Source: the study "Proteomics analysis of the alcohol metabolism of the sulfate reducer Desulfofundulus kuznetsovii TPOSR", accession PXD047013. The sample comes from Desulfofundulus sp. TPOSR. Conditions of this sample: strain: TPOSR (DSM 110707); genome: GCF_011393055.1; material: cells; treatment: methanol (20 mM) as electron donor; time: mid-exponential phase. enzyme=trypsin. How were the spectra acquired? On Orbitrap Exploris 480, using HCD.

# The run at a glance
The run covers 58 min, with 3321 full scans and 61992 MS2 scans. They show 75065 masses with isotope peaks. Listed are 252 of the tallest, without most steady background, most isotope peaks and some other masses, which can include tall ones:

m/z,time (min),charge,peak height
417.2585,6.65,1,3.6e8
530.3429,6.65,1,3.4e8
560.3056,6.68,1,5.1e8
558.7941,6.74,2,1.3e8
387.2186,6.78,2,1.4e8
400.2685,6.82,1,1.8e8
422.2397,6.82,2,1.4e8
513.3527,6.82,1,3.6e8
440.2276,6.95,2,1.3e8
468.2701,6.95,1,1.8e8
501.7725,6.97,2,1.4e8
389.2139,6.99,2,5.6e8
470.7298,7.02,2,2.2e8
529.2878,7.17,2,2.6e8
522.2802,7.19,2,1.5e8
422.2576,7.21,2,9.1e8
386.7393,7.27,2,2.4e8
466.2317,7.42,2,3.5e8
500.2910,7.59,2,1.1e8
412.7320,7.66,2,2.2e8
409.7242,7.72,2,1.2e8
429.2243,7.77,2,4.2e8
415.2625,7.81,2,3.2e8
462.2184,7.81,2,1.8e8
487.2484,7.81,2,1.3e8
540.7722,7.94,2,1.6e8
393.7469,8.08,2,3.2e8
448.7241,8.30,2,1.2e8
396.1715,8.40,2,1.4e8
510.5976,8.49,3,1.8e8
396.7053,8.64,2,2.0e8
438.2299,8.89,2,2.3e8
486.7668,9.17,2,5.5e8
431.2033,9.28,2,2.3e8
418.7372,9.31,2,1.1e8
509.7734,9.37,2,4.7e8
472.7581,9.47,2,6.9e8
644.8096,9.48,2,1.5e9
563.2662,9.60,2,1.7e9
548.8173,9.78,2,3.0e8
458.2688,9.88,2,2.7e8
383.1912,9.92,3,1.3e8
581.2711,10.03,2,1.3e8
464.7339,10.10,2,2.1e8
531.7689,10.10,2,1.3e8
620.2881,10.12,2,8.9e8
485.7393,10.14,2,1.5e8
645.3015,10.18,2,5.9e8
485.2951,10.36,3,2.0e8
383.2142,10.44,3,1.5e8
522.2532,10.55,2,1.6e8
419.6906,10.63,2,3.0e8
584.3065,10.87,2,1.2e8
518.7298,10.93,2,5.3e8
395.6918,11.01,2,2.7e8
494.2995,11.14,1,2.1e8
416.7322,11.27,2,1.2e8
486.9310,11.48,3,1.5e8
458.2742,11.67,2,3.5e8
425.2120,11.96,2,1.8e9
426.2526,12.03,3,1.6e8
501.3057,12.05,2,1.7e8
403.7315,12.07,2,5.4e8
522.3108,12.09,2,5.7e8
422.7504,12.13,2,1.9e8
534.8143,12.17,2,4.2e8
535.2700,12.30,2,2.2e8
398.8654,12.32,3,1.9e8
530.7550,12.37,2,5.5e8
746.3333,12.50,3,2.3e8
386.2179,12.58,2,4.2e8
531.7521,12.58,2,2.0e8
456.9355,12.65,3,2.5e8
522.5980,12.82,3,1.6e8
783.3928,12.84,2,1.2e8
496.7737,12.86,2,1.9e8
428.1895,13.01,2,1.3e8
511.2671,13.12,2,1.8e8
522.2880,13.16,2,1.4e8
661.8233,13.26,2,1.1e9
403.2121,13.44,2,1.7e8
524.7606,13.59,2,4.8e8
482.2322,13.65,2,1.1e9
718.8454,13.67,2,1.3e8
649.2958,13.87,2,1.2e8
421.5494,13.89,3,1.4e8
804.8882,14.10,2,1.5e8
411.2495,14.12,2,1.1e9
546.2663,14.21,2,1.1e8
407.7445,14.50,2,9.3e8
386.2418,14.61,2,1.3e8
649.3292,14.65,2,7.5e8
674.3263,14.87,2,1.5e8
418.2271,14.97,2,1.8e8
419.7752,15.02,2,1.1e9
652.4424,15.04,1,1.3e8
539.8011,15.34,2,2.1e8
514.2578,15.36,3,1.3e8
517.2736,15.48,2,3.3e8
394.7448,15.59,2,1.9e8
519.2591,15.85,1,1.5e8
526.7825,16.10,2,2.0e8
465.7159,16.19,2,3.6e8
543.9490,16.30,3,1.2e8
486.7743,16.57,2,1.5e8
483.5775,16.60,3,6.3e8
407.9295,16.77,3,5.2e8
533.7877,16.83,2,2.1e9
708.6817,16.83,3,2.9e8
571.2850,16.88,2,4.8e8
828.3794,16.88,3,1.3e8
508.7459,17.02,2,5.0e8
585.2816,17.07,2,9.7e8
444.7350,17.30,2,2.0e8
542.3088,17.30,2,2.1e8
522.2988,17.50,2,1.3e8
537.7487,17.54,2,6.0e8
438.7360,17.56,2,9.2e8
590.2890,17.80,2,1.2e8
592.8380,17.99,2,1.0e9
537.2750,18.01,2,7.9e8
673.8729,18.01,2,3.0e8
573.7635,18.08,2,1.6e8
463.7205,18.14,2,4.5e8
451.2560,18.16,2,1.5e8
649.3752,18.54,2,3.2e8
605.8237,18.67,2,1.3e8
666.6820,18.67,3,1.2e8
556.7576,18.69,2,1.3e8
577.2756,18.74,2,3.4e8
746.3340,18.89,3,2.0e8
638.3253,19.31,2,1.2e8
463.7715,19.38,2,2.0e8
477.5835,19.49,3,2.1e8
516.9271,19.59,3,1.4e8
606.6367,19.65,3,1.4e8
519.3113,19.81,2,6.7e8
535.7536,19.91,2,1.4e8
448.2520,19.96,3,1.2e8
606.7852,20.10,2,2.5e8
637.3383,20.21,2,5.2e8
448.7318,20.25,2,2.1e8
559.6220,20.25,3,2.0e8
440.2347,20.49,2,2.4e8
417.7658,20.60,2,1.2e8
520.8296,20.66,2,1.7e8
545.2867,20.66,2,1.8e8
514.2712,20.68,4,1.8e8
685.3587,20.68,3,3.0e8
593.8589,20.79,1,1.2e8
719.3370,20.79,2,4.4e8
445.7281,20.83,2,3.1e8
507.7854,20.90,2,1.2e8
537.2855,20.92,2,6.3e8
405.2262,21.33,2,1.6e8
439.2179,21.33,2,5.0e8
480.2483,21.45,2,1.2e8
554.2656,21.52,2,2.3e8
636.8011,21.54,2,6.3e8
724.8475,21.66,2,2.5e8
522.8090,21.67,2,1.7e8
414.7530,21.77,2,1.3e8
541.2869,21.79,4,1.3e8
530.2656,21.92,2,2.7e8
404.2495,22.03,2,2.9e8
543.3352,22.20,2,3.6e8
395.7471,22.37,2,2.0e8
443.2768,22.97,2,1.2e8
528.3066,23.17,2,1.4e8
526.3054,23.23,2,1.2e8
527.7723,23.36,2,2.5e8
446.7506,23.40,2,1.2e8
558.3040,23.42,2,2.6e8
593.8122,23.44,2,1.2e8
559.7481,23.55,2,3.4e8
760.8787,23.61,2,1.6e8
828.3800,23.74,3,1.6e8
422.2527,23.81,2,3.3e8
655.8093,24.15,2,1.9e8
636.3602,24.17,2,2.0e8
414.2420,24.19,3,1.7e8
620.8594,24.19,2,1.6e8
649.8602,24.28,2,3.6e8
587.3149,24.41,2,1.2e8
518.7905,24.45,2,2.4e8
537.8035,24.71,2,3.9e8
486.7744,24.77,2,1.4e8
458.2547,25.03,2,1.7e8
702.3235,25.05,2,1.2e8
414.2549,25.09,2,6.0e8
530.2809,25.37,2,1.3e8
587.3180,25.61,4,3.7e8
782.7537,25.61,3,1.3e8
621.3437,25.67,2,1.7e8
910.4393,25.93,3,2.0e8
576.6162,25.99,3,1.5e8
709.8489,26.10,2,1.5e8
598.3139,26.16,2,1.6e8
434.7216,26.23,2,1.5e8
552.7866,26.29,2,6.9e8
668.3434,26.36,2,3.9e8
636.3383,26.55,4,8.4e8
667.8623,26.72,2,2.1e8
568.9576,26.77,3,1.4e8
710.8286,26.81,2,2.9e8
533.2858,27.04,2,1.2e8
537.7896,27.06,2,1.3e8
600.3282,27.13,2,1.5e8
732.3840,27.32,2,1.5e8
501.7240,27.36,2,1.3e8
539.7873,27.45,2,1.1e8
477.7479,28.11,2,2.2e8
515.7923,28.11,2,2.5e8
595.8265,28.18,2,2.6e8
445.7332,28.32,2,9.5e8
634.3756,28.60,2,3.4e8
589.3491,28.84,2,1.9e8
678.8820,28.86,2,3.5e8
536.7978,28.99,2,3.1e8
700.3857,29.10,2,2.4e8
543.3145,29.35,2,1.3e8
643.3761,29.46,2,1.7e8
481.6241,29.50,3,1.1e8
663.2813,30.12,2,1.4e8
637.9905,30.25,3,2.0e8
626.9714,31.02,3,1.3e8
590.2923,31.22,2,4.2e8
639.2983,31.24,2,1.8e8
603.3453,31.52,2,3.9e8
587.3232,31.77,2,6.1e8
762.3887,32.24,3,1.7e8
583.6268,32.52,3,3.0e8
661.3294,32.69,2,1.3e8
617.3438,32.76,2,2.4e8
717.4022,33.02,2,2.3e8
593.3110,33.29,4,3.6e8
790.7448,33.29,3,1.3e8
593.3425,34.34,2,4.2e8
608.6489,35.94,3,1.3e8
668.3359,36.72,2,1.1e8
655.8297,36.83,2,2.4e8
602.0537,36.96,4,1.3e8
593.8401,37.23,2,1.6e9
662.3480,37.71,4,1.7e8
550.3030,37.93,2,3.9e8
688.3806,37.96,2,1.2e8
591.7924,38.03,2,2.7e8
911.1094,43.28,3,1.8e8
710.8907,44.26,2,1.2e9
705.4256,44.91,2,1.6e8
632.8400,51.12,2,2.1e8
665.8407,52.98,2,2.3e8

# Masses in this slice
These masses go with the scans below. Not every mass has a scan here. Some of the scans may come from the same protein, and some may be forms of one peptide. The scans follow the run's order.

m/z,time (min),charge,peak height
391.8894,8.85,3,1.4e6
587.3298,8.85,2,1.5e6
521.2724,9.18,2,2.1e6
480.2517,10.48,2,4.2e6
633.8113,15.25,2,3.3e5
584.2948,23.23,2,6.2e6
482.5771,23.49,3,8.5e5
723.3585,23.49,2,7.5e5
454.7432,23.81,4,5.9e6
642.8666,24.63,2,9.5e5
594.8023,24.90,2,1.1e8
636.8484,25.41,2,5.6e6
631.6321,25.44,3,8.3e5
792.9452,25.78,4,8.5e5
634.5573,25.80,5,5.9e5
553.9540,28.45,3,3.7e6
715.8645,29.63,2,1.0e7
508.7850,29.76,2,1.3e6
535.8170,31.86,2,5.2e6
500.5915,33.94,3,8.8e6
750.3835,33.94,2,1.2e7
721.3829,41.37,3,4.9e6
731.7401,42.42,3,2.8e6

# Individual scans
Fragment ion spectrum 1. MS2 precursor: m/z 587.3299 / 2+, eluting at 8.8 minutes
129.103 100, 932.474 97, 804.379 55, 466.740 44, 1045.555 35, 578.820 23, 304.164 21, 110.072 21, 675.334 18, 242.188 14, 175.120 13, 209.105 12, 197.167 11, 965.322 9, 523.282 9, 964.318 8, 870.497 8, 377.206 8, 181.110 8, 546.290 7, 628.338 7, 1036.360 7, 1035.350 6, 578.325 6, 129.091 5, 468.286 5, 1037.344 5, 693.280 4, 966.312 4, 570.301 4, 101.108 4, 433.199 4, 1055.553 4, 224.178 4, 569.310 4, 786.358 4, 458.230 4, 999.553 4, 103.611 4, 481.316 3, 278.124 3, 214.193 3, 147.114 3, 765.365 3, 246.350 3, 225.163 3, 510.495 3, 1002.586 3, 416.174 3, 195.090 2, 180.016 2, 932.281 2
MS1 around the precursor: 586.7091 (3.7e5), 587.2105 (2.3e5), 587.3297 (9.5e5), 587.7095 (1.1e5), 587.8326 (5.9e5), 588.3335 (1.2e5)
Candidates:
* KIKEELEER: 99%
Peaks accounted for: {"932.474": "y7", "804.379": "y6", "466.740": "y7^2", "1045.555": "y8", "578.820": "prec-NH3^2", "304.164": "y2", "675.334": "y5", "242.188": "b2", "175.120": "y1", "523.282": "y8^2", "870.497": "b7", "546.290": "y4", "578.325": "prec-H2O^2", "101.108": "a1", "224.178": "b2-H2O", "458.230": "y7-NH3^2", "481.316": "b4-H2O", "214.193": "a2", "225.163": "b2-NH3"}

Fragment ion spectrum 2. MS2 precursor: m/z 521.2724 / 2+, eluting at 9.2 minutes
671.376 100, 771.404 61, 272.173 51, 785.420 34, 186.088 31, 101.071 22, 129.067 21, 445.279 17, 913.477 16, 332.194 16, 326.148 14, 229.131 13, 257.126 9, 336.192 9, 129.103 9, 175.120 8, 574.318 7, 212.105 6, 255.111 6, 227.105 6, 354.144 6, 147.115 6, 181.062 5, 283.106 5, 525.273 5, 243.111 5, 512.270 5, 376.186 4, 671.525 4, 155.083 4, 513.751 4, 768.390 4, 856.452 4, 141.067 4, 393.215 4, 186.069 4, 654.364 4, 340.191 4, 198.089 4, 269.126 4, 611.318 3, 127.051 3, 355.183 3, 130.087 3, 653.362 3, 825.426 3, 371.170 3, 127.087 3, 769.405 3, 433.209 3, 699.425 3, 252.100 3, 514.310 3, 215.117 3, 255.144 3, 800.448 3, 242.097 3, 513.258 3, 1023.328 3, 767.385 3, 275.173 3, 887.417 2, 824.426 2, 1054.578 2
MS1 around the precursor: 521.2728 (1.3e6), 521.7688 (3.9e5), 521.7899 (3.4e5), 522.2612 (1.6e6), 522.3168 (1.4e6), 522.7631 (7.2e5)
Candidates:
* GAGANPEIGQK: 99%
Peaks accounted for: {"671.376": "y6", "785.420": "y7", "186.088": "b3", "101.071": "a2", "129.067": "b2", "445.279": "y4", "913.477": "y9", "332.194": "y3", "229.131": "a4", "257.126": "b4", "336.192": "y6^2", "129.103": "y1-H2O", "574.318": "y5", "212.105": "NP internal", "227.105": "PE internal", "354.144": "b5-NH3", "147.115": "y1", "525.273": "PEIGQ internal", "243.111": "GAN internal", "512.270": "prec-H2O^2", "768.390": "y7-NH3", "856.452": "y8", "393.215": "y7^2", "340.191": "PEI internal", "130.087": "y1-NH3", "653.362": "y6-H2O", "371.170": "b5", "275.173": "y2"}

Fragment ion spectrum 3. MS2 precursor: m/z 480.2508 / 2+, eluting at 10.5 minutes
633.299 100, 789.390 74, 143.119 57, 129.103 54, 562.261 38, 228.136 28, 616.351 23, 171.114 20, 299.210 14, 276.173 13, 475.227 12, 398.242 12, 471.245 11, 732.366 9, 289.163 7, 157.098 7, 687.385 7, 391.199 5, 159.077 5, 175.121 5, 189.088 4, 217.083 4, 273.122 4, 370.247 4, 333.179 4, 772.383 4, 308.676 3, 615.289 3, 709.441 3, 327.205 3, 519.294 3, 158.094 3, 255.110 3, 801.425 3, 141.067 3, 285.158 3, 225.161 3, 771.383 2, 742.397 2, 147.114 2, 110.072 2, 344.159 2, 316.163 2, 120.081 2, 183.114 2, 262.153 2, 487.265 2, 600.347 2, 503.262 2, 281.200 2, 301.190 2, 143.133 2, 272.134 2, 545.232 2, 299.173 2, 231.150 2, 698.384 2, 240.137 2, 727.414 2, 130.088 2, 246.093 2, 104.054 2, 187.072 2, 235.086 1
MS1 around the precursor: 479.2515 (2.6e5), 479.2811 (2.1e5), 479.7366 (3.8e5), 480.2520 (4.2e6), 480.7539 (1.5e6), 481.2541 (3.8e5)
Candidates:
* GIGVASGENR: 99%
Peaks accounted for: {"633.299": "y6", "789.390": "y8", "143.119": "a2", "129.103": "GV-CO internal", "562.261": "y5", "228.136": "b3", "171.114": "b2", "299.210": "a4", "475.227": "y4", "398.242": "b5", "471.245": "prec-H2O^2", "732.366": "y7", "289.163": "y2", "157.098": "GV internal", "159.077": "AS internal", "175.121": "y1", "273.122": "y5-NH3^2", "370.247": "a5", "615.289": "y6-H2O", "327.205": "b4", "158.094": "y1-NH3", "141.067": "AS-H2O internal", "771.383": "y8-H2O", "272.134": "y2-NH3", "545.232": "y5-NH3", "187.072": "GE internal"}

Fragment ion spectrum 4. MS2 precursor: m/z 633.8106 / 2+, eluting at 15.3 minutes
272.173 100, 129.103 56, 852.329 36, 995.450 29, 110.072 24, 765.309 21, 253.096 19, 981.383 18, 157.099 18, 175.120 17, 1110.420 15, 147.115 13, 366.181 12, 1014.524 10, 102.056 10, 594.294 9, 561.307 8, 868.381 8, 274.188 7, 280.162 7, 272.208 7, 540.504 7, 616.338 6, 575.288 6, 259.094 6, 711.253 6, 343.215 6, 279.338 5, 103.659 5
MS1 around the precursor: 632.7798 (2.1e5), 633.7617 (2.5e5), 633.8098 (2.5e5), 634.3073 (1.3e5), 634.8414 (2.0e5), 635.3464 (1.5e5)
Candidates:
* HDILDNTADPR: 99%
Peaks accounted for: {"272.173": "y2", "995.450": "b9", "110.072": "immonium H", "253.096": "b2", "175.120": "y1", "366.181": "b3", "1014.524": "y9", "594.294": "b5"}

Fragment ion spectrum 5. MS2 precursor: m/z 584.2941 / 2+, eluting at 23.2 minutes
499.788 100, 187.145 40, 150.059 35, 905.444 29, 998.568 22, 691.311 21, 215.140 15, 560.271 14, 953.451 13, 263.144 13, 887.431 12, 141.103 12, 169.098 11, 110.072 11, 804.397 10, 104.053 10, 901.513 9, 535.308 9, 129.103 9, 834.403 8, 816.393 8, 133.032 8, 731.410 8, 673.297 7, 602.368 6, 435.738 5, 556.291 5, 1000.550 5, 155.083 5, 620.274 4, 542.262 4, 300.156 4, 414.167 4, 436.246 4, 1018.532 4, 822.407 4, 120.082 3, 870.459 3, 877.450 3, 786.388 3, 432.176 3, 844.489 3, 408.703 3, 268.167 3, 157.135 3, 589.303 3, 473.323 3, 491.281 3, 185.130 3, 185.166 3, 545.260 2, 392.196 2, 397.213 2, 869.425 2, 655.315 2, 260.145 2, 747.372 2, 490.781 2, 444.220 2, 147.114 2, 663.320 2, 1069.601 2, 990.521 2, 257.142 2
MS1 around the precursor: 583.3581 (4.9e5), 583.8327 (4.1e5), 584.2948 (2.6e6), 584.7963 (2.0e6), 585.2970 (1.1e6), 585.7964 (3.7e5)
Candidates:
* TIMKDTGSALM: 99%
Peaks accounted for: {"187.145": "a2", "150.059": "y1", "905.444": "b9", "215.140": "b2", "953.451": "y9", "263.144": "y2", "887.431": "b9-H2O", "804.397": "y8-H2O", "104.053": "immonium M", "834.403": "b8", "816.393": "b8-H2O", "1018.532": "b10", "822.407": "y8", "877.450": "a9", "408.703": "b8-H2O^2", "589.303": "b5", "747.372": "b7", "444.220": "b9-H2O^2"}

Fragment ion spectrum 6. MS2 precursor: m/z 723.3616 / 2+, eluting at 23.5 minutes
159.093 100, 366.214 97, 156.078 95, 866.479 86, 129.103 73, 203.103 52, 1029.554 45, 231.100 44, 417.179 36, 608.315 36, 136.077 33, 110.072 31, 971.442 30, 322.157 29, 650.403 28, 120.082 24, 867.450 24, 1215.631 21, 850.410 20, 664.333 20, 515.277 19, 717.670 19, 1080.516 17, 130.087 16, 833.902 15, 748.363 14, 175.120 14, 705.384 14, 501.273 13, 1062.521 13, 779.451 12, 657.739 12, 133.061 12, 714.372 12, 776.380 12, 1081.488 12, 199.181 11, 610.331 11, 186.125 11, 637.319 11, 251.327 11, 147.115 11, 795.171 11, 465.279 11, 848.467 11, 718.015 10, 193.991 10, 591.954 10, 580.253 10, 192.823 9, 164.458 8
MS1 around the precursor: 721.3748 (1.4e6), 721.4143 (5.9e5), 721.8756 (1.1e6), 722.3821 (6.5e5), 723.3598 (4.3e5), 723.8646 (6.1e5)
Candidates:
* TEWYSEGKVPLH: 99%
Peaks accounted for: {"159.093": "immonium W", "366.214": "y3", "156.078": "y1", "866.479": "y8", "203.103": "a2", "1029.554": "y9", "231.100": "b2", "417.179": "b3", "608.315": "y10^2", "136.077": "immonium Y", "110.072": "immonium H", "650.403": "y6", "1215.631": "y10", "664.333": "y11-NH3^2", "515.277": "y9^2", "1080.516": "b9", "779.451": "y7", "186.125": "GK internal", "637.319": "b11-NH3^2", "465.279": "y4", "848.467": "y8-H2O", "580.253": "b4"}

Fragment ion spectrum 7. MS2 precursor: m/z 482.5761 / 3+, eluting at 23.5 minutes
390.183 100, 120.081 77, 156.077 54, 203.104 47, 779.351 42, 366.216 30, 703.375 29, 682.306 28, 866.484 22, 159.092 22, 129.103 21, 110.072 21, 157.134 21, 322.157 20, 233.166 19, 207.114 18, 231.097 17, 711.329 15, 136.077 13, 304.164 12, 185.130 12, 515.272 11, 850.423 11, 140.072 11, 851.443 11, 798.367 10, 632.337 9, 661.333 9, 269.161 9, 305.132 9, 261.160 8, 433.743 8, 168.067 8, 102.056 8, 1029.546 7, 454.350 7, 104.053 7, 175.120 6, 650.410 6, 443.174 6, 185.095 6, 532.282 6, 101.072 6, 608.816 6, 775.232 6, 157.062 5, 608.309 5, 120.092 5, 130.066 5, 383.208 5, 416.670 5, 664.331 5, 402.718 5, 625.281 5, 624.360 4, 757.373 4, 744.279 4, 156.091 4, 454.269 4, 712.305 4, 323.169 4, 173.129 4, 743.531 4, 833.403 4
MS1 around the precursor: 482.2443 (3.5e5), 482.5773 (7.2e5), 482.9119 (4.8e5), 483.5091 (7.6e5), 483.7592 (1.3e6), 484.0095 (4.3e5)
The same neutral mass as scan 6, at another charge and at about the same time. Recurring here: scan 6's b2, y1, y3, y6, y8, y9, y9^2 and y10^2.
Candidates:
* TEWYSEGKVPLH: 99%
Peaks accounted for: {"156.077": "y1", "203.104": "a2", "366.216": "y3", "866.484": "y8", "159.092": "immonium W", "110.072": "immonium H", "231.097": "b2", "136.077": "immonium Y", "515.272": "y9^2", "269.161": "y2", "433.743": "y8^2", "102.056": "immonium E", "1029.546": "y9", "650.410": "y6", "608.816": "y10^2 isotope", "608.309": "y10^2", "664.331": "y11-NH3^2"}

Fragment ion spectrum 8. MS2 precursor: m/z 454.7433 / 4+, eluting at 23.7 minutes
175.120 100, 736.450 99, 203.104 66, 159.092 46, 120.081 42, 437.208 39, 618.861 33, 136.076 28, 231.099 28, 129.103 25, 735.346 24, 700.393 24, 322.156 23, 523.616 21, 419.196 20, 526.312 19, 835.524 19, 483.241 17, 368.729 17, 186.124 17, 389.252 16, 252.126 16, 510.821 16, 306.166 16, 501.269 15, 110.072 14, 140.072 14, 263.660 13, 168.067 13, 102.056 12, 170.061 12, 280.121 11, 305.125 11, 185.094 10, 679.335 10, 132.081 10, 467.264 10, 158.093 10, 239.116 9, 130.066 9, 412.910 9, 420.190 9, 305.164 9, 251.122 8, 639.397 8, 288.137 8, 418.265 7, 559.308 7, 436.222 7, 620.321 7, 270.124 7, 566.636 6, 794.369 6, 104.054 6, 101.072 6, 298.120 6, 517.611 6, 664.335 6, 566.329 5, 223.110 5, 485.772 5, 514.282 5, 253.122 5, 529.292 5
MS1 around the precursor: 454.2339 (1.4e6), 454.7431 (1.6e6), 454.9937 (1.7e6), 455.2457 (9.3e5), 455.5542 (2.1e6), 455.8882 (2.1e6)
Relative to scan 6, the neutral mass is about 370.24 Da heavier. The peaks in common include that scan's b2. Moved by the same mass, divided by the ion's charge: that scan's y1 to 526.312 (y4 here), y3 to 736.450 (y6 here), y4 to 835.524 (y7 here), y9^2 to 700.393 (y12^2 here).
Candidates:
* TEWYSEGKVPLHTLR: 99%
Peaks accounted for: {"175.120": "y1", "736.450": "y6", "203.104": "a2", "159.092": "immonium W", "618.861": "y11^2", "136.076": "immonium Y", "231.099": "b2", "700.393": "y12^2", "526.312": "y4", "835.524": "y7", "368.729": "y6^2", "186.124": "y3-H2O^2", "389.252": "y3", "510.821": "y9^2", "110.072": "immonium H", "263.660": "y4^2", "102.056": "immonium E", "467.264": "y12^3", "158.093": "y1-NH3", "239.116": "HT internal", "412.910": "y11^3", "639.397": "y5", "418.265": "y7^2", "529.292": "y13^3"}

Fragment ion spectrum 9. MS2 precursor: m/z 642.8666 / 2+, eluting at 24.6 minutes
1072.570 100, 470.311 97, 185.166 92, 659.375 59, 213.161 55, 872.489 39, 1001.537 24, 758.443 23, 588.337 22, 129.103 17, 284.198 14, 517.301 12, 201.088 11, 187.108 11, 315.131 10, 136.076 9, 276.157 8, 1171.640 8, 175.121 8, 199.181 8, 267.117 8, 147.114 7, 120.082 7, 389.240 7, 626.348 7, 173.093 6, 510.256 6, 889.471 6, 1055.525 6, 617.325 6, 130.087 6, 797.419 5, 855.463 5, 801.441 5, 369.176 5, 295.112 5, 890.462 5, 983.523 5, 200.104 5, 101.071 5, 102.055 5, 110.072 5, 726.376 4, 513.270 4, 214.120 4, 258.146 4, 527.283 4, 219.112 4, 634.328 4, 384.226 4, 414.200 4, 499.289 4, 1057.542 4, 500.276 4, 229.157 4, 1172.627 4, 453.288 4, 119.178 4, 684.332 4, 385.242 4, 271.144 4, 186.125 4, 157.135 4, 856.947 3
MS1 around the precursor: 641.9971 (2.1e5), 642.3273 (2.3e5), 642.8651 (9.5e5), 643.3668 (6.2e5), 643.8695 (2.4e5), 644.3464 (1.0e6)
Candidates:
* LVAENVAAQIEK: 99%
Peaks accounted for: {"1072.570": "y10", "185.166": "a2", "659.375": "y6", "213.161": "b2", "872.489": "y8", "1001.537": "y9", "758.443": "y7", "588.337": "y5", "129.103": "y1-H2O", "284.198": "b3", "517.301": "y4", "201.088": "AE internal", "315.131": "AEN internal", "276.157": "y2", "1171.640": "y11", "147.114": "y1", "389.240": "y3", "626.348": "b6", "173.093": "AE-CO internal", "510.256": "b5-NH3", "130.087": "y1-NH3", "855.463": "y8-NH3", "983.523": "y9-H2O", "200.104": "AQ internal", "101.071": "immonium Q", "102.055": "immonium E", "214.120": "NV internal", "258.146": "y2-H2O", "527.283": "b5", "384.226": "AAQI internal", "414.200": "VAEN internal", "499.289": "y4-H2O", "500.276": "y4-NH3", "271.144": "AAQ internal", "186.125": "NV-CO internal"}

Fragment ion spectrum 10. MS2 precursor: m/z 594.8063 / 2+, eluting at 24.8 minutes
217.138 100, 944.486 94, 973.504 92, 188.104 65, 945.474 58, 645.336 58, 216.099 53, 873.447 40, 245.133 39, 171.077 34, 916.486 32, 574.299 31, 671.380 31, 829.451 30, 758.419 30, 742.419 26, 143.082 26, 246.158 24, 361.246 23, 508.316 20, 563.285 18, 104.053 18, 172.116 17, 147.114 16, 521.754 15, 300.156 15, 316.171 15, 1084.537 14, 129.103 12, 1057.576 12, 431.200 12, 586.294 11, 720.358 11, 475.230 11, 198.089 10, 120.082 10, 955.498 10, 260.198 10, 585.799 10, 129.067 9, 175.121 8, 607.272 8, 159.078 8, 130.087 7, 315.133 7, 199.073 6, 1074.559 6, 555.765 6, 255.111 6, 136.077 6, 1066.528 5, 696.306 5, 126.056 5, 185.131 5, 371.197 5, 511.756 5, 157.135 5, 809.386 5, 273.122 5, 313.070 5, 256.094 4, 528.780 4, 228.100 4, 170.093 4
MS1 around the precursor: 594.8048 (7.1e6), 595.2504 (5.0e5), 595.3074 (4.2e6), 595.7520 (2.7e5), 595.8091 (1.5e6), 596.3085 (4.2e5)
Candidates:
* MLADLAVNDAR: 90%
Peaks accounted for: {"217.138": "a2", "944.486": "y9", "645.336": "y6", "873.447": "y8", "245.133": "b2", "574.299": "y5", "758.419": "y7", "246.158": "y2", "104.053": "immonium M", "300.156": "LAD internal", "316.171": "b3", "1057.576": "y10", "431.200": "b4", "586.294": "prec-NH3^2", "475.230": "y4", "585.799": "prec-H2O^2", "175.121": "y1", "371.197": "y7-NH3^2"}

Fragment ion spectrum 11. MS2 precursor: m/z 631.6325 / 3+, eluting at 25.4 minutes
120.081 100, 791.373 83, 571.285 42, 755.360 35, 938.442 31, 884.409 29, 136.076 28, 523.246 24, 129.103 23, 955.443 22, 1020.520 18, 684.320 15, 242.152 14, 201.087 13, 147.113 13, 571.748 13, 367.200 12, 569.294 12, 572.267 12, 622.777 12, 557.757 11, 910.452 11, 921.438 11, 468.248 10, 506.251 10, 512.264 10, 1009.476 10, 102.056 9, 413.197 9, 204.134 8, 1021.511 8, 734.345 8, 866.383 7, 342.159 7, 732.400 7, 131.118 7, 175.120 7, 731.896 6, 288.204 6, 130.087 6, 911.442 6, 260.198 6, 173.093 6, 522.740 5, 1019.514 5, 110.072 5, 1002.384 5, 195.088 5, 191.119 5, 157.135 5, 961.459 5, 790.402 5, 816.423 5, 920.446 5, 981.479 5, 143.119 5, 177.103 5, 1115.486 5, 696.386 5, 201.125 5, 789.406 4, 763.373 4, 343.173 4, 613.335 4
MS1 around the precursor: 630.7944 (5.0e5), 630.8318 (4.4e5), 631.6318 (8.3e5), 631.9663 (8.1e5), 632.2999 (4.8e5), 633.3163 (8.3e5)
Candidates:
* RADIDYGFAEADTTYGK: 99%
Peaks accounted for: {"120.081": "immonium F", "791.373": "b7", "571.285": "b5", "755.360": "y7", "938.442": "b8", "884.409": "y8", "136.076": "immonium Y", "129.103": "y1-H2O", "955.443": "y9", "684.320": "y6", "201.087": "AE internal", "147.113": "y1", "571.748": "y11-NH3^2", "367.200": "y3", "569.294": "y5", "468.248": "y4", "1009.476": "b9", "102.056": "immonium E", "204.134": "y2", "734.345": "b6", "866.383": "y8-H2O", "130.087": "y1-NH3", "173.093": "AE-CO internal", "981.479": "a9", "763.373": "a7", "343.173": "b3"}

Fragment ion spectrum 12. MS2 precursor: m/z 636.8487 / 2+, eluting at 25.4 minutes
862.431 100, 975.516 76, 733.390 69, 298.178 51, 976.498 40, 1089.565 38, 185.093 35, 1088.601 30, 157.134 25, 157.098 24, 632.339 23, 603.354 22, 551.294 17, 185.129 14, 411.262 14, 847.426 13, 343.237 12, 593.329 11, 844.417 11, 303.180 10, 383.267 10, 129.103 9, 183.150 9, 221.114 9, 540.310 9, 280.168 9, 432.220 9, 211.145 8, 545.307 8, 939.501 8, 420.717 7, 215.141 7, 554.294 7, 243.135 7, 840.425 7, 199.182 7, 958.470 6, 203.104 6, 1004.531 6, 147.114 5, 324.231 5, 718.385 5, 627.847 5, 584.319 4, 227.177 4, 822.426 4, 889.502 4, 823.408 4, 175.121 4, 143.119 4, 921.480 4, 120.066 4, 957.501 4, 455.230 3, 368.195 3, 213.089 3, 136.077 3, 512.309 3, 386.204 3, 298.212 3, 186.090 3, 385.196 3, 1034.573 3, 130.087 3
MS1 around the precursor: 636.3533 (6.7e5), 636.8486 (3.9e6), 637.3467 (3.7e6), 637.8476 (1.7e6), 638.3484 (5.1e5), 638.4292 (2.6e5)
Candidates:
* SPLLETSIEGAR: 99%
Peaks accounted for: {"862.431": "y8", "975.516": "y9", "733.390": "y7", "298.178": "b3", "185.093": "b2", "1088.601": "y10", "157.098": "a2", "632.339": "y6", "411.262": "b4", "593.329": "y11^2", "844.417": "y8-H2O", "303.180": "y3", "383.267": "a4", "183.150": "PL-CO internal", "540.310": "b5", "280.168": "b3-H2O", "432.220": "y4", "211.145": "PL internal", "545.307": "y5", "215.141": "LE-CO internal", "243.135": "LE internal", "199.182": "LL-CO internal", "324.231": "PLL internal", "627.847": "prec-H2O^2", "584.319": "y11-H2O^2", "227.177": "LL internal", "175.121": "y1", "957.501": "y9-H2O", "512.309": "a5"}

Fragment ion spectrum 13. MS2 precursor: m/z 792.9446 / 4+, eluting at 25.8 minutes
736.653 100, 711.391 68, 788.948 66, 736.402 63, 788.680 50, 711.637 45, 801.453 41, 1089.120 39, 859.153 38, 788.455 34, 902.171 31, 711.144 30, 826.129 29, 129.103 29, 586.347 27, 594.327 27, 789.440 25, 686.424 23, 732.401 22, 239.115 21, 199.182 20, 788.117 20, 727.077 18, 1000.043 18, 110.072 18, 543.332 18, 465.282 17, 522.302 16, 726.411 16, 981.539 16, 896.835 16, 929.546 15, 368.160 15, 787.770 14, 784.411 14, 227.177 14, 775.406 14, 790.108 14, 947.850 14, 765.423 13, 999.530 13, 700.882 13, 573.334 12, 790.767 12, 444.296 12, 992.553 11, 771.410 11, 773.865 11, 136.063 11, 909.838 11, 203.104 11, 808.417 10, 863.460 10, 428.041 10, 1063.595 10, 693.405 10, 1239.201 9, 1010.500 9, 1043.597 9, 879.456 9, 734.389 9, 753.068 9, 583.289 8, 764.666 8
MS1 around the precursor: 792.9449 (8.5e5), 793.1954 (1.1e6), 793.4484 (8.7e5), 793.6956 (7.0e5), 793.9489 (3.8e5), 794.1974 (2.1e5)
Candidates:
* LITHEVDALPVVRPVEGGDKNKDLEVIGR: 99%
Peaks accounted for: {"736.653": "y27^4 isotope", "711.391": "y26^4 isotope", "736.402": "y27^4", "788.680": "prec-NH3^4", "711.637": "y26^4 2nd isotope", "801.453": "y7", "1089.120": "y20^2", "859.153": "y24^3", "788.455": "prec-H2O^4", "902.171": "y25^3", "711.144": "y26^4", "826.129": "y23^3", "586.347": "y10^2", "594.327": "b5", "686.424": "y6", "239.115": "TH internal", "199.182": "a2", "110.072": "immonium H", "465.282": "b4", "522.302": "y9^2", "726.411": "y20^3", "981.539": "y27^3", "929.546": "y8", "368.160": "THE internal", "787.770": "y22^3", "784.411": "y7-NH3", "227.177": "b2", "790.108": "b22^3", "947.850": "y26^3", "999.530": "b19^2", "700.882": "y13^2", "573.334": "y5", "444.296": "y4", "992.553": "b9", "808.417": "b7", "863.460": "y16^2", "1063.595": "b20^2", "693.405": "b6", "1043.597": "y9", "879.456": "b8"}

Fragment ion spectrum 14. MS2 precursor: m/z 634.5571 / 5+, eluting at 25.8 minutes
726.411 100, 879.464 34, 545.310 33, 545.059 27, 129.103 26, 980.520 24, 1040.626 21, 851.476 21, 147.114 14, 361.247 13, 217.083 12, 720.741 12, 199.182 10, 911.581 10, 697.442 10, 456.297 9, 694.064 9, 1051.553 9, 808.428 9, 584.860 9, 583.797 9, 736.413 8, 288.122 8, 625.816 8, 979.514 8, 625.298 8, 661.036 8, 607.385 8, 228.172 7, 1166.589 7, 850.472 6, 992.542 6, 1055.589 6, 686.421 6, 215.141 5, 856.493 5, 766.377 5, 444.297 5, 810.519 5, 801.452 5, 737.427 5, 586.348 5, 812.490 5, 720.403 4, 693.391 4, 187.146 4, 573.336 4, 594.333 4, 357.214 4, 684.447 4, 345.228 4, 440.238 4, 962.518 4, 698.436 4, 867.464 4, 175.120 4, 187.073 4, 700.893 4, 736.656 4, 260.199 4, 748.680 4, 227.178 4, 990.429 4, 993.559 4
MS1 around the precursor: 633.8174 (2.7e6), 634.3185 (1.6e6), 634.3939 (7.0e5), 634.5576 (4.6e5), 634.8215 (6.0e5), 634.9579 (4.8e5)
Same neutral mass as scan 13, at another charge and at about the same time. Recurring here: that scan's b9, y4, y5, y6, y7, y10^2, y13^2 and y20^3.
Candidates:
* LITHEVDALPVVRPVEGGDKNKDLEVIGR: 99%
Peaks accounted for: {"726.411": "y20^3", "879.464": "b8", "545.310": "b10^2", "199.182": "a2", "694.064": "y19^3", "808.428": "b7", "661.036": "y18^3", "992.542": "b9", "686.421": "y6", "215.141": "IT internal", "444.297": "y4", "801.452": "y7", "586.348": "y10^2", "693.391": "b6", "187.146": "IT-CO internal", "573.336": "y5", "594.333": "b5", "357.214": "KDL internal", "345.228": "y3", "440.238": "b8^2", "175.120": "y1", "187.073": "DA internal", "700.893": "y13^2", "227.178": "b2"}

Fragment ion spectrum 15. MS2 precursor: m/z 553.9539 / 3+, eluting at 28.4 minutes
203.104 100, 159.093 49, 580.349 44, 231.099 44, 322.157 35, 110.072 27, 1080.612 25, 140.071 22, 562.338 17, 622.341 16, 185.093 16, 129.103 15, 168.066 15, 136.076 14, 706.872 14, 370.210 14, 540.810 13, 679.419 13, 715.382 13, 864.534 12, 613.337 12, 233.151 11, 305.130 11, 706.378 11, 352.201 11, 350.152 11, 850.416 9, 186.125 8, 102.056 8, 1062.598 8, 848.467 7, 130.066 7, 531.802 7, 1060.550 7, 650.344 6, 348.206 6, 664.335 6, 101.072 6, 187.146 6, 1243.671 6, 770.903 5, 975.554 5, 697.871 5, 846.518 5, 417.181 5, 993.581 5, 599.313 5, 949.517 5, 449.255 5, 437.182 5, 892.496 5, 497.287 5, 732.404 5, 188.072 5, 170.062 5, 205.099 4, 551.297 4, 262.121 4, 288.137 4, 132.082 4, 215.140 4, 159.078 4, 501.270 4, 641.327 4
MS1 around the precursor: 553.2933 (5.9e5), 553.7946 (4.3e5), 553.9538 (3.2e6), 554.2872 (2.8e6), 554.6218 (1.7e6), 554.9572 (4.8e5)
Compared with scan 8, the neutral mass is about 156.10 Da lighter. Shared peaks include scan 8's b2. Moved by the same mass, divided by the ion's charge: scan 8's y3 to 233.151 (y2 here), y4 to 370.210 (y3 here), y6 to 580.349 (y5 here), y7 to 679.419 (y6 here), y11^2 to 540.810 (y10^2 here).
Candidates:
* TEWYSEGKVPLHTL: 99%
Peaks accounted for: {"203.104": "a2", "159.093": "immonium W", "580.349": "y5", "231.099": "b2", "322.157": "WY-CO internal", "110.072": "immonium H", "1080.612": "y10", "562.338": "y5-H2O", "622.341": "y11^2", "136.076": "immonium Y", "706.872": "y12-NH3^2", "370.210": "y3", "540.810": "y10^2", "679.419": "y6", "715.382": "y12^2", "864.534": "y8", "613.337": "y11-H2O^2", "233.151": "y2", "706.378": "y12-H2O^2", "352.201": "y3-H2O", "350.152": "WY internal", "186.125": "GK internal", "102.056": "immonium E", "1062.598": "y10-H2O", "531.802": "y10-H2O^2", "348.206": "PLH internal", "1243.671": "y11", "770.903": "y13-H2O^2", "846.518": "y8-H2O", "417.181": "b3", "993.581": "y9", "449.255": "PLHT internal", "437.182": "WYS internal", "215.140": "y2-H2O"}

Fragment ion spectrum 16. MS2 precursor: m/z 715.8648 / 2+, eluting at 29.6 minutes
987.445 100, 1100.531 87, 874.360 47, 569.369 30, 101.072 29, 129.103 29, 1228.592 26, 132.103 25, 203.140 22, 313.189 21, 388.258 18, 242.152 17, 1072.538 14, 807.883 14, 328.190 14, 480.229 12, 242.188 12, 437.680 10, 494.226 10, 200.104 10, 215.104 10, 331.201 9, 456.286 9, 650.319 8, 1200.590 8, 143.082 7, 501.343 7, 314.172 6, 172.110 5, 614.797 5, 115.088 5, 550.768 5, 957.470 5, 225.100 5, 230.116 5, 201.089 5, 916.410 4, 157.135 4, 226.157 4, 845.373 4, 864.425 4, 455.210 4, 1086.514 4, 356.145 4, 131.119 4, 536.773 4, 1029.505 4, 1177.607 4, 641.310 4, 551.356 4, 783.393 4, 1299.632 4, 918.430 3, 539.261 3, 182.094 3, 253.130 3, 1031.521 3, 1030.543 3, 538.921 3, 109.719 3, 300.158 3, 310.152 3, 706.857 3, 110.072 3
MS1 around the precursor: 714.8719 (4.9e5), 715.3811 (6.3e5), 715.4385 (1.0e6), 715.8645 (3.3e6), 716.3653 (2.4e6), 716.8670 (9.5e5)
Candidates:
* AAEESRDDIIQAL: 99%
Peaks accounted for: {"987.445": "b9", "1100.531": "b10", "874.360": "b8", "101.072": "immonium Q", "1228.592": "b11", "132.103": "y1", "203.140": "y2", "313.189": "y3-H2O", "242.152": "IQ internal", "1072.538": "a10", "437.680": "b8^2", "494.226": "b9^2", "200.104": "QA internal", "331.201": "y3", "650.319": "b12^2", "1200.590": "a11", "143.082": "b2", "314.172": "y3-NH3", "172.110": "QA-CO internal", "614.797": "b11^2", "115.088": "a2", "550.768": "b10^2", "201.089": "AE internal", "641.310": "b12-H2O^2", "1299.632": "b12", "706.857": "prec-H2O^2"}

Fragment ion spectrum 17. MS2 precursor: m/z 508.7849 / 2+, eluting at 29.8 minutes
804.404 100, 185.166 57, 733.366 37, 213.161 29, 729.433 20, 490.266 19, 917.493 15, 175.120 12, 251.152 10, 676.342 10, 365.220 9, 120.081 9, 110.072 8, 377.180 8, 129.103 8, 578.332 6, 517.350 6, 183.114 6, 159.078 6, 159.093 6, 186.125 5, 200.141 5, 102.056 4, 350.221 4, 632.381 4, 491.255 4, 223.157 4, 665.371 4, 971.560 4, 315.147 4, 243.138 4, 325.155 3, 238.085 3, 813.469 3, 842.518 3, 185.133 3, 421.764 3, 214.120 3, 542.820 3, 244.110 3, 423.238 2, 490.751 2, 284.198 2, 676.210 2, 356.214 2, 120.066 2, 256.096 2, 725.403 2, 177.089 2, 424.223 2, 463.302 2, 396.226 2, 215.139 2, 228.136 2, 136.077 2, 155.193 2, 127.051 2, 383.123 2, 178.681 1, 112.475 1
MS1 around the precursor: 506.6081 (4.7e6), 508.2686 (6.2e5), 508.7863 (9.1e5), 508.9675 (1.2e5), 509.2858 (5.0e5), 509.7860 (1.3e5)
Candidates:
* VLAGWLSDR: 99%
Peaks accounted for: {"804.404": "y7", "185.166": "a2", "733.366": "y6", "213.161": "b2", "490.266": "y4", "917.493": "y8", "175.120": "y1", "676.342": "y5", "377.180": "y3", "159.093": "immonium W", "315.147": "AGW internal", "244.110": "GW internal", "284.198": "b3"}

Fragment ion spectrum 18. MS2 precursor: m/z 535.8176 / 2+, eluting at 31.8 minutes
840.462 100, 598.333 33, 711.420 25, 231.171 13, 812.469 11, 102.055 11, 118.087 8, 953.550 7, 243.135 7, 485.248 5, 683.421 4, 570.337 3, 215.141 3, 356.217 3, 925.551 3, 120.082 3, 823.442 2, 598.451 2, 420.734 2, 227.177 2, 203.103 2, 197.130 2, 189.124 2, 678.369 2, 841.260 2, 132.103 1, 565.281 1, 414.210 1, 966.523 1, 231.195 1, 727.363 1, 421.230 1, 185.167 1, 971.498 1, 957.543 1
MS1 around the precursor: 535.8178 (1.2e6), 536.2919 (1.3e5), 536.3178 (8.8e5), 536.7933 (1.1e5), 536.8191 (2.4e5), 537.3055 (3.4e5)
Candidates:
* RQEAILEIV: 99%
Peaks accounted for: {"840.462": "b7", "598.333": "b5", "711.420": "b6", "231.171": "y2", "812.469": "a7", "102.055": "immonium E", "118.087": "y1", "953.550": "b8", "243.135": "LE internal", "485.248": "b4", "683.421": "a6", "570.337": "a5", "215.141": "LE-CO internal", "356.217": "b6^2", "925.551": "a8", "823.442": "b7-NH3", "420.734": "b7^2", "227.177": "IL internal", "414.210": "b3"}

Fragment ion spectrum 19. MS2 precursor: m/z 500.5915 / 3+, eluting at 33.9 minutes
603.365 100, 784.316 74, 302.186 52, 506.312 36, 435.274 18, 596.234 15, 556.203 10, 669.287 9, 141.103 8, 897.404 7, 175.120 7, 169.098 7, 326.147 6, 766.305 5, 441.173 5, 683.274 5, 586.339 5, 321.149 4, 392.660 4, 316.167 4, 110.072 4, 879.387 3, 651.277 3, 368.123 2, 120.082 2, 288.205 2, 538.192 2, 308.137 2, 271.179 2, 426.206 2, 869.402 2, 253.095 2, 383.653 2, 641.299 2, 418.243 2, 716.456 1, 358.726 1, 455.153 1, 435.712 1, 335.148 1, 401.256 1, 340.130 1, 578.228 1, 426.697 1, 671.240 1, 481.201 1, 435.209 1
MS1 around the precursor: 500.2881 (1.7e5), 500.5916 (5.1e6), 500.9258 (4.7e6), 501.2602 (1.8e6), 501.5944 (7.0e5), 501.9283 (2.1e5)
Candidates:
* TSHDDLDIPAFLR: 99%
Peaks accounted for: {"603.365": "y5", "784.316": "b7", "302.186": "y5^2", "506.312": "y4", "435.274": "y3", "556.203": "b5", "669.287": "b6", "141.103": "PA-CO internal", "897.404": "b8", "175.120": "y1", "169.098": "PA internal", "326.147": "b3", "766.305": "b7-H2O", "441.173": "b4", "586.339": "y5-NH3", "392.660": "b7^2", "316.167": "PAF internal", "110.072": "immonium H", "879.387": "b8-H2O", "651.277": "b6-H2O", "368.123": "HDD internal", "120.082": "immonium F", "288.205": "y2", "538.192": "b5-H2O", "308.137": "b3-H2O", "271.179": "y2-NH3", "869.402": "a8", "253.095": "HD internal", "383.653": "b7-H2O^2", "418.243": "y3-NH3", "716.456": "y6", "358.726": "y6^2", "455.153": "SHDD internal", "335.148": "b6^2", "340.130": "SHD internal"}

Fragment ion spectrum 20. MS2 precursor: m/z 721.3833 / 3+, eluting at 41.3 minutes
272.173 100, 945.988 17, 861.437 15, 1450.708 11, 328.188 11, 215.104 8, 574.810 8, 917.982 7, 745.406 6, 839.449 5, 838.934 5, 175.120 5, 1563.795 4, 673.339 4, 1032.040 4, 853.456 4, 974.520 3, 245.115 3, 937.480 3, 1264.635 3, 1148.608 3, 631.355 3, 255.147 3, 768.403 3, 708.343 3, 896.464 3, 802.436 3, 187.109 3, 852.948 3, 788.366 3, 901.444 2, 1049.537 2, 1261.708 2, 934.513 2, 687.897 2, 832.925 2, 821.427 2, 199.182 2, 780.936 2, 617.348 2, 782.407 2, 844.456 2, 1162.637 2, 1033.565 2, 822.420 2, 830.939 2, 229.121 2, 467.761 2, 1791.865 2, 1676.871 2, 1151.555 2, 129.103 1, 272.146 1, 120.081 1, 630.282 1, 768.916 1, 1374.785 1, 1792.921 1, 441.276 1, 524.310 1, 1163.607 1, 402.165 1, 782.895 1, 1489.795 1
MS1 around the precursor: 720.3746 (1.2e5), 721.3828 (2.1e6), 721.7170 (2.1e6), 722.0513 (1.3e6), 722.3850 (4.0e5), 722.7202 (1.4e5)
Relative to scan 4, this peptide measures about 895.52 Da heavier. Shared peaks include scan 4's y1 and y2. Moved by the same mass: that scan's b2 to 1148.608 (b10 here), b3 to 1261.708 (b11 here), b5 to 1489.795 (b13 here).
Candidates:
* VDLLGEIRHDILDNTADPR: 99%
Peaks accounted for: {"272.173": "y2", "945.988": "b17^2", "861.437": "y15^2", "328.188": "b3", "215.104": "b2", "574.810": "b10^2", "917.982": "y16^2", "745.406": "b13^2", "175.120": "y1", "673.339": "y6", "1032.040": "y18^2", "853.456": "b15^2 isotope", "974.520": "y17^2", "937.480": "b17-NH3^2", "1148.608": "b10", "631.355": "b11^2", "255.147": "y2-NH3", "768.403": "y13^2", "802.436": "b14^2", "187.109": "a2", "852.948": "b15^2", "788.366": "y7", "901.444": "y8", "1261.708": "b11", "687.897": "b12^2", "832.925": "y14^2", "844.456": "b15-NH3^2", "229.121": "DL internal", "1374.785": "b12", "441.276": "b4", "402.165": "DNTA internal", "1489.795": "b13"}

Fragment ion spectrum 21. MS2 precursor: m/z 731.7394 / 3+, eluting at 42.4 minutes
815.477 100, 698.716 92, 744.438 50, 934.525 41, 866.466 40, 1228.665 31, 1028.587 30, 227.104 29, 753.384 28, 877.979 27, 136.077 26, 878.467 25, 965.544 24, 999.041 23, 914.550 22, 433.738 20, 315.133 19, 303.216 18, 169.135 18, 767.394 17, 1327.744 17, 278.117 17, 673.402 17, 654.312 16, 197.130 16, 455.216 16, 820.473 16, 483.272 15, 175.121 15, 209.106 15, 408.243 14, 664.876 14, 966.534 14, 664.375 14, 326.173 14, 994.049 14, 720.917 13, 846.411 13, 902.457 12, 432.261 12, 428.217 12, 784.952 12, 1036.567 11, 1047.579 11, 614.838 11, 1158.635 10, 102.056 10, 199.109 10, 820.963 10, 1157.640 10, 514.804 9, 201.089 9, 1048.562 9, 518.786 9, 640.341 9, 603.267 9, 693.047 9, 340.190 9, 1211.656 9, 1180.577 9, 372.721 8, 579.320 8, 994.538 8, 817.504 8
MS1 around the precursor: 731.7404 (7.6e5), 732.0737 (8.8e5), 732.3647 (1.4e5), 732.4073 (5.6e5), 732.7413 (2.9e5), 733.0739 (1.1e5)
Candidates:
* VPELDAQLVAENVAAQIEKR: 99%
Peaks accounted for: {"815.477": "y7", "698.716": "y19^3", "744.438": "y6", "934.525": "y17^2", "866.466": "b8", "1228.665": "y11", "1028.587": "y9", "227.104": "PE internal", "753.384": "b7", "877.979": "y16^2", "965.544": "b9", "999.041": "y18^2", "914.550": "y8", "315.133": "DAQ internal", "303.216": "y2", "169.135": "a2", "1327.744": "y12", "673.402": "y5", "654.312": "PELDAQ internal", "197.130": "b2", "455.216": "PELD internal", "820.473": "y15^2", "175.121": "y1", "408.243": "y7^2", "664.876": "y12^2 isotope", "664.375": "y12^2", "326.173": "b3", "720.917": "y13^2", "432.261": "y3", "428.217": "LDAQ internal", "784.952": "y14^2", "1036.567": "b10", "1047.579": "y19^2", "614.838": "y11^2", "1158.635": "y10 isotope", "102.056": "immonium E", "199.109": "PE-CO internal", "1157.640": "y10", "514.804": "y9^2", "201.089": "AE internal", "340.190": "PEL internal", "1211.656": "y11-NH3", "372.721": "y6^2", "579.320": "y10^2"}

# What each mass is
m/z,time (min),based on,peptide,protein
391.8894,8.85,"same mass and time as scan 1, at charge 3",KIKEELEER,precorrin-2 dehydrogenase (A0A1M6L6T5)
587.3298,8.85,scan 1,KIKEELEER,precorrin-2 dehydrogenase (A0A1M6L6T5)
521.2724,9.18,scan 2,GAGANPEIGQK,ftsZ
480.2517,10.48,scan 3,GIGVASGENR,ftsZ
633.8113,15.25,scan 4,HDILDNTADPR,precorrin-2 dehydrogenase (A0A1M6L6T5)
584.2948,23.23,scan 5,TIMKDTGSALM,ftsZ
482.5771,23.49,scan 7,TEWYSEGKVPLH,rpsC
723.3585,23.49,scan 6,TEWYSEGKVPLH,rpsC
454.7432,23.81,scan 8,TEWYSEGKVPLHTLR,rpsC
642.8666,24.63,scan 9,LVAENVAAQIEK,rpsC
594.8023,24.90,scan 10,MLADLAVNDAR,rplT
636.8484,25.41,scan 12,SPLLETSIEGAR,ftsZ
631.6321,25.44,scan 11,RADIDYGFAEADTTYGK,rpsC
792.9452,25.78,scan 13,LITHEVDALPVVRPVEGGDKNKDLEVIGR,CBS domain-containing protein (A0A1M6A5Q1)
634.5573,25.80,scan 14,LITHEVDALPVVRPVEGGDKNKDLEVIGR,CBS domain-containing protein (A0A1M6A5Q1)
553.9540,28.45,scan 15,TEWYSEGKVPLHTL,rpsC
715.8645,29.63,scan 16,AAEESRDDIIQAL,ftsZ
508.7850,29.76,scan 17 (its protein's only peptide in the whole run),VLAGWLSDR,Nitrate/nitrite transporter NarK (A0A1M6ITH8) (rests on one peptide)
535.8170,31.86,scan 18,RQEAILEIV,CBS domain-containing protein (A0A1M6A5Q1)
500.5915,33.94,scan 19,TSHDDLDIPAFLR,ftsZ
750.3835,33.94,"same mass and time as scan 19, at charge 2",TSHDDLDIPAFLR,ftsZ
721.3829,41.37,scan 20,VDLLGEIRHDILDNTADPR,precorrin-2 dehydrogenase (A0A1M6L6T5)
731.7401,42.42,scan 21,VPELDAQLVAENVAAQIEKR,rpsC

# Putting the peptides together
- Scans 1, 4 and 20: 3 peptides of precorrin-2 dehydrogenase (SAMN02745219_03065, A0A1M6L6T5, Desulfofundulus thermosubterraneus). These scans cover residues 139-147 and 156-174 of its 215 residues.
- Scans 2, 3, 5, 12, 16 and 19: 6 peptides of Cell division protein FtsZ (ftsZ, A0A1M6CE60, Desulfofundulus thermosubterraneus). These scans cover residues 70-93, 216-236, 247-258 and 335-347 of its 350 residues.
- Scans 6, 7, 8, 9, 11, 15 and 21: 6 peptides of Small ribosomal subunit protein uS3 (rpsC, A0A1M6G884, Desulfofundulus thermosubterraneus). These scans cover residues 108-127 and 165-195 of its 229 residues.
- Scans 13, 14 and 18: 2 peptides of CBS domain-containing protein (SAMN02745219_00019, A0A1M6A5Q1, Desulfofundulus thermosubterraneus). These scans cover residues 6-14 and 167-195 of its 212 residues.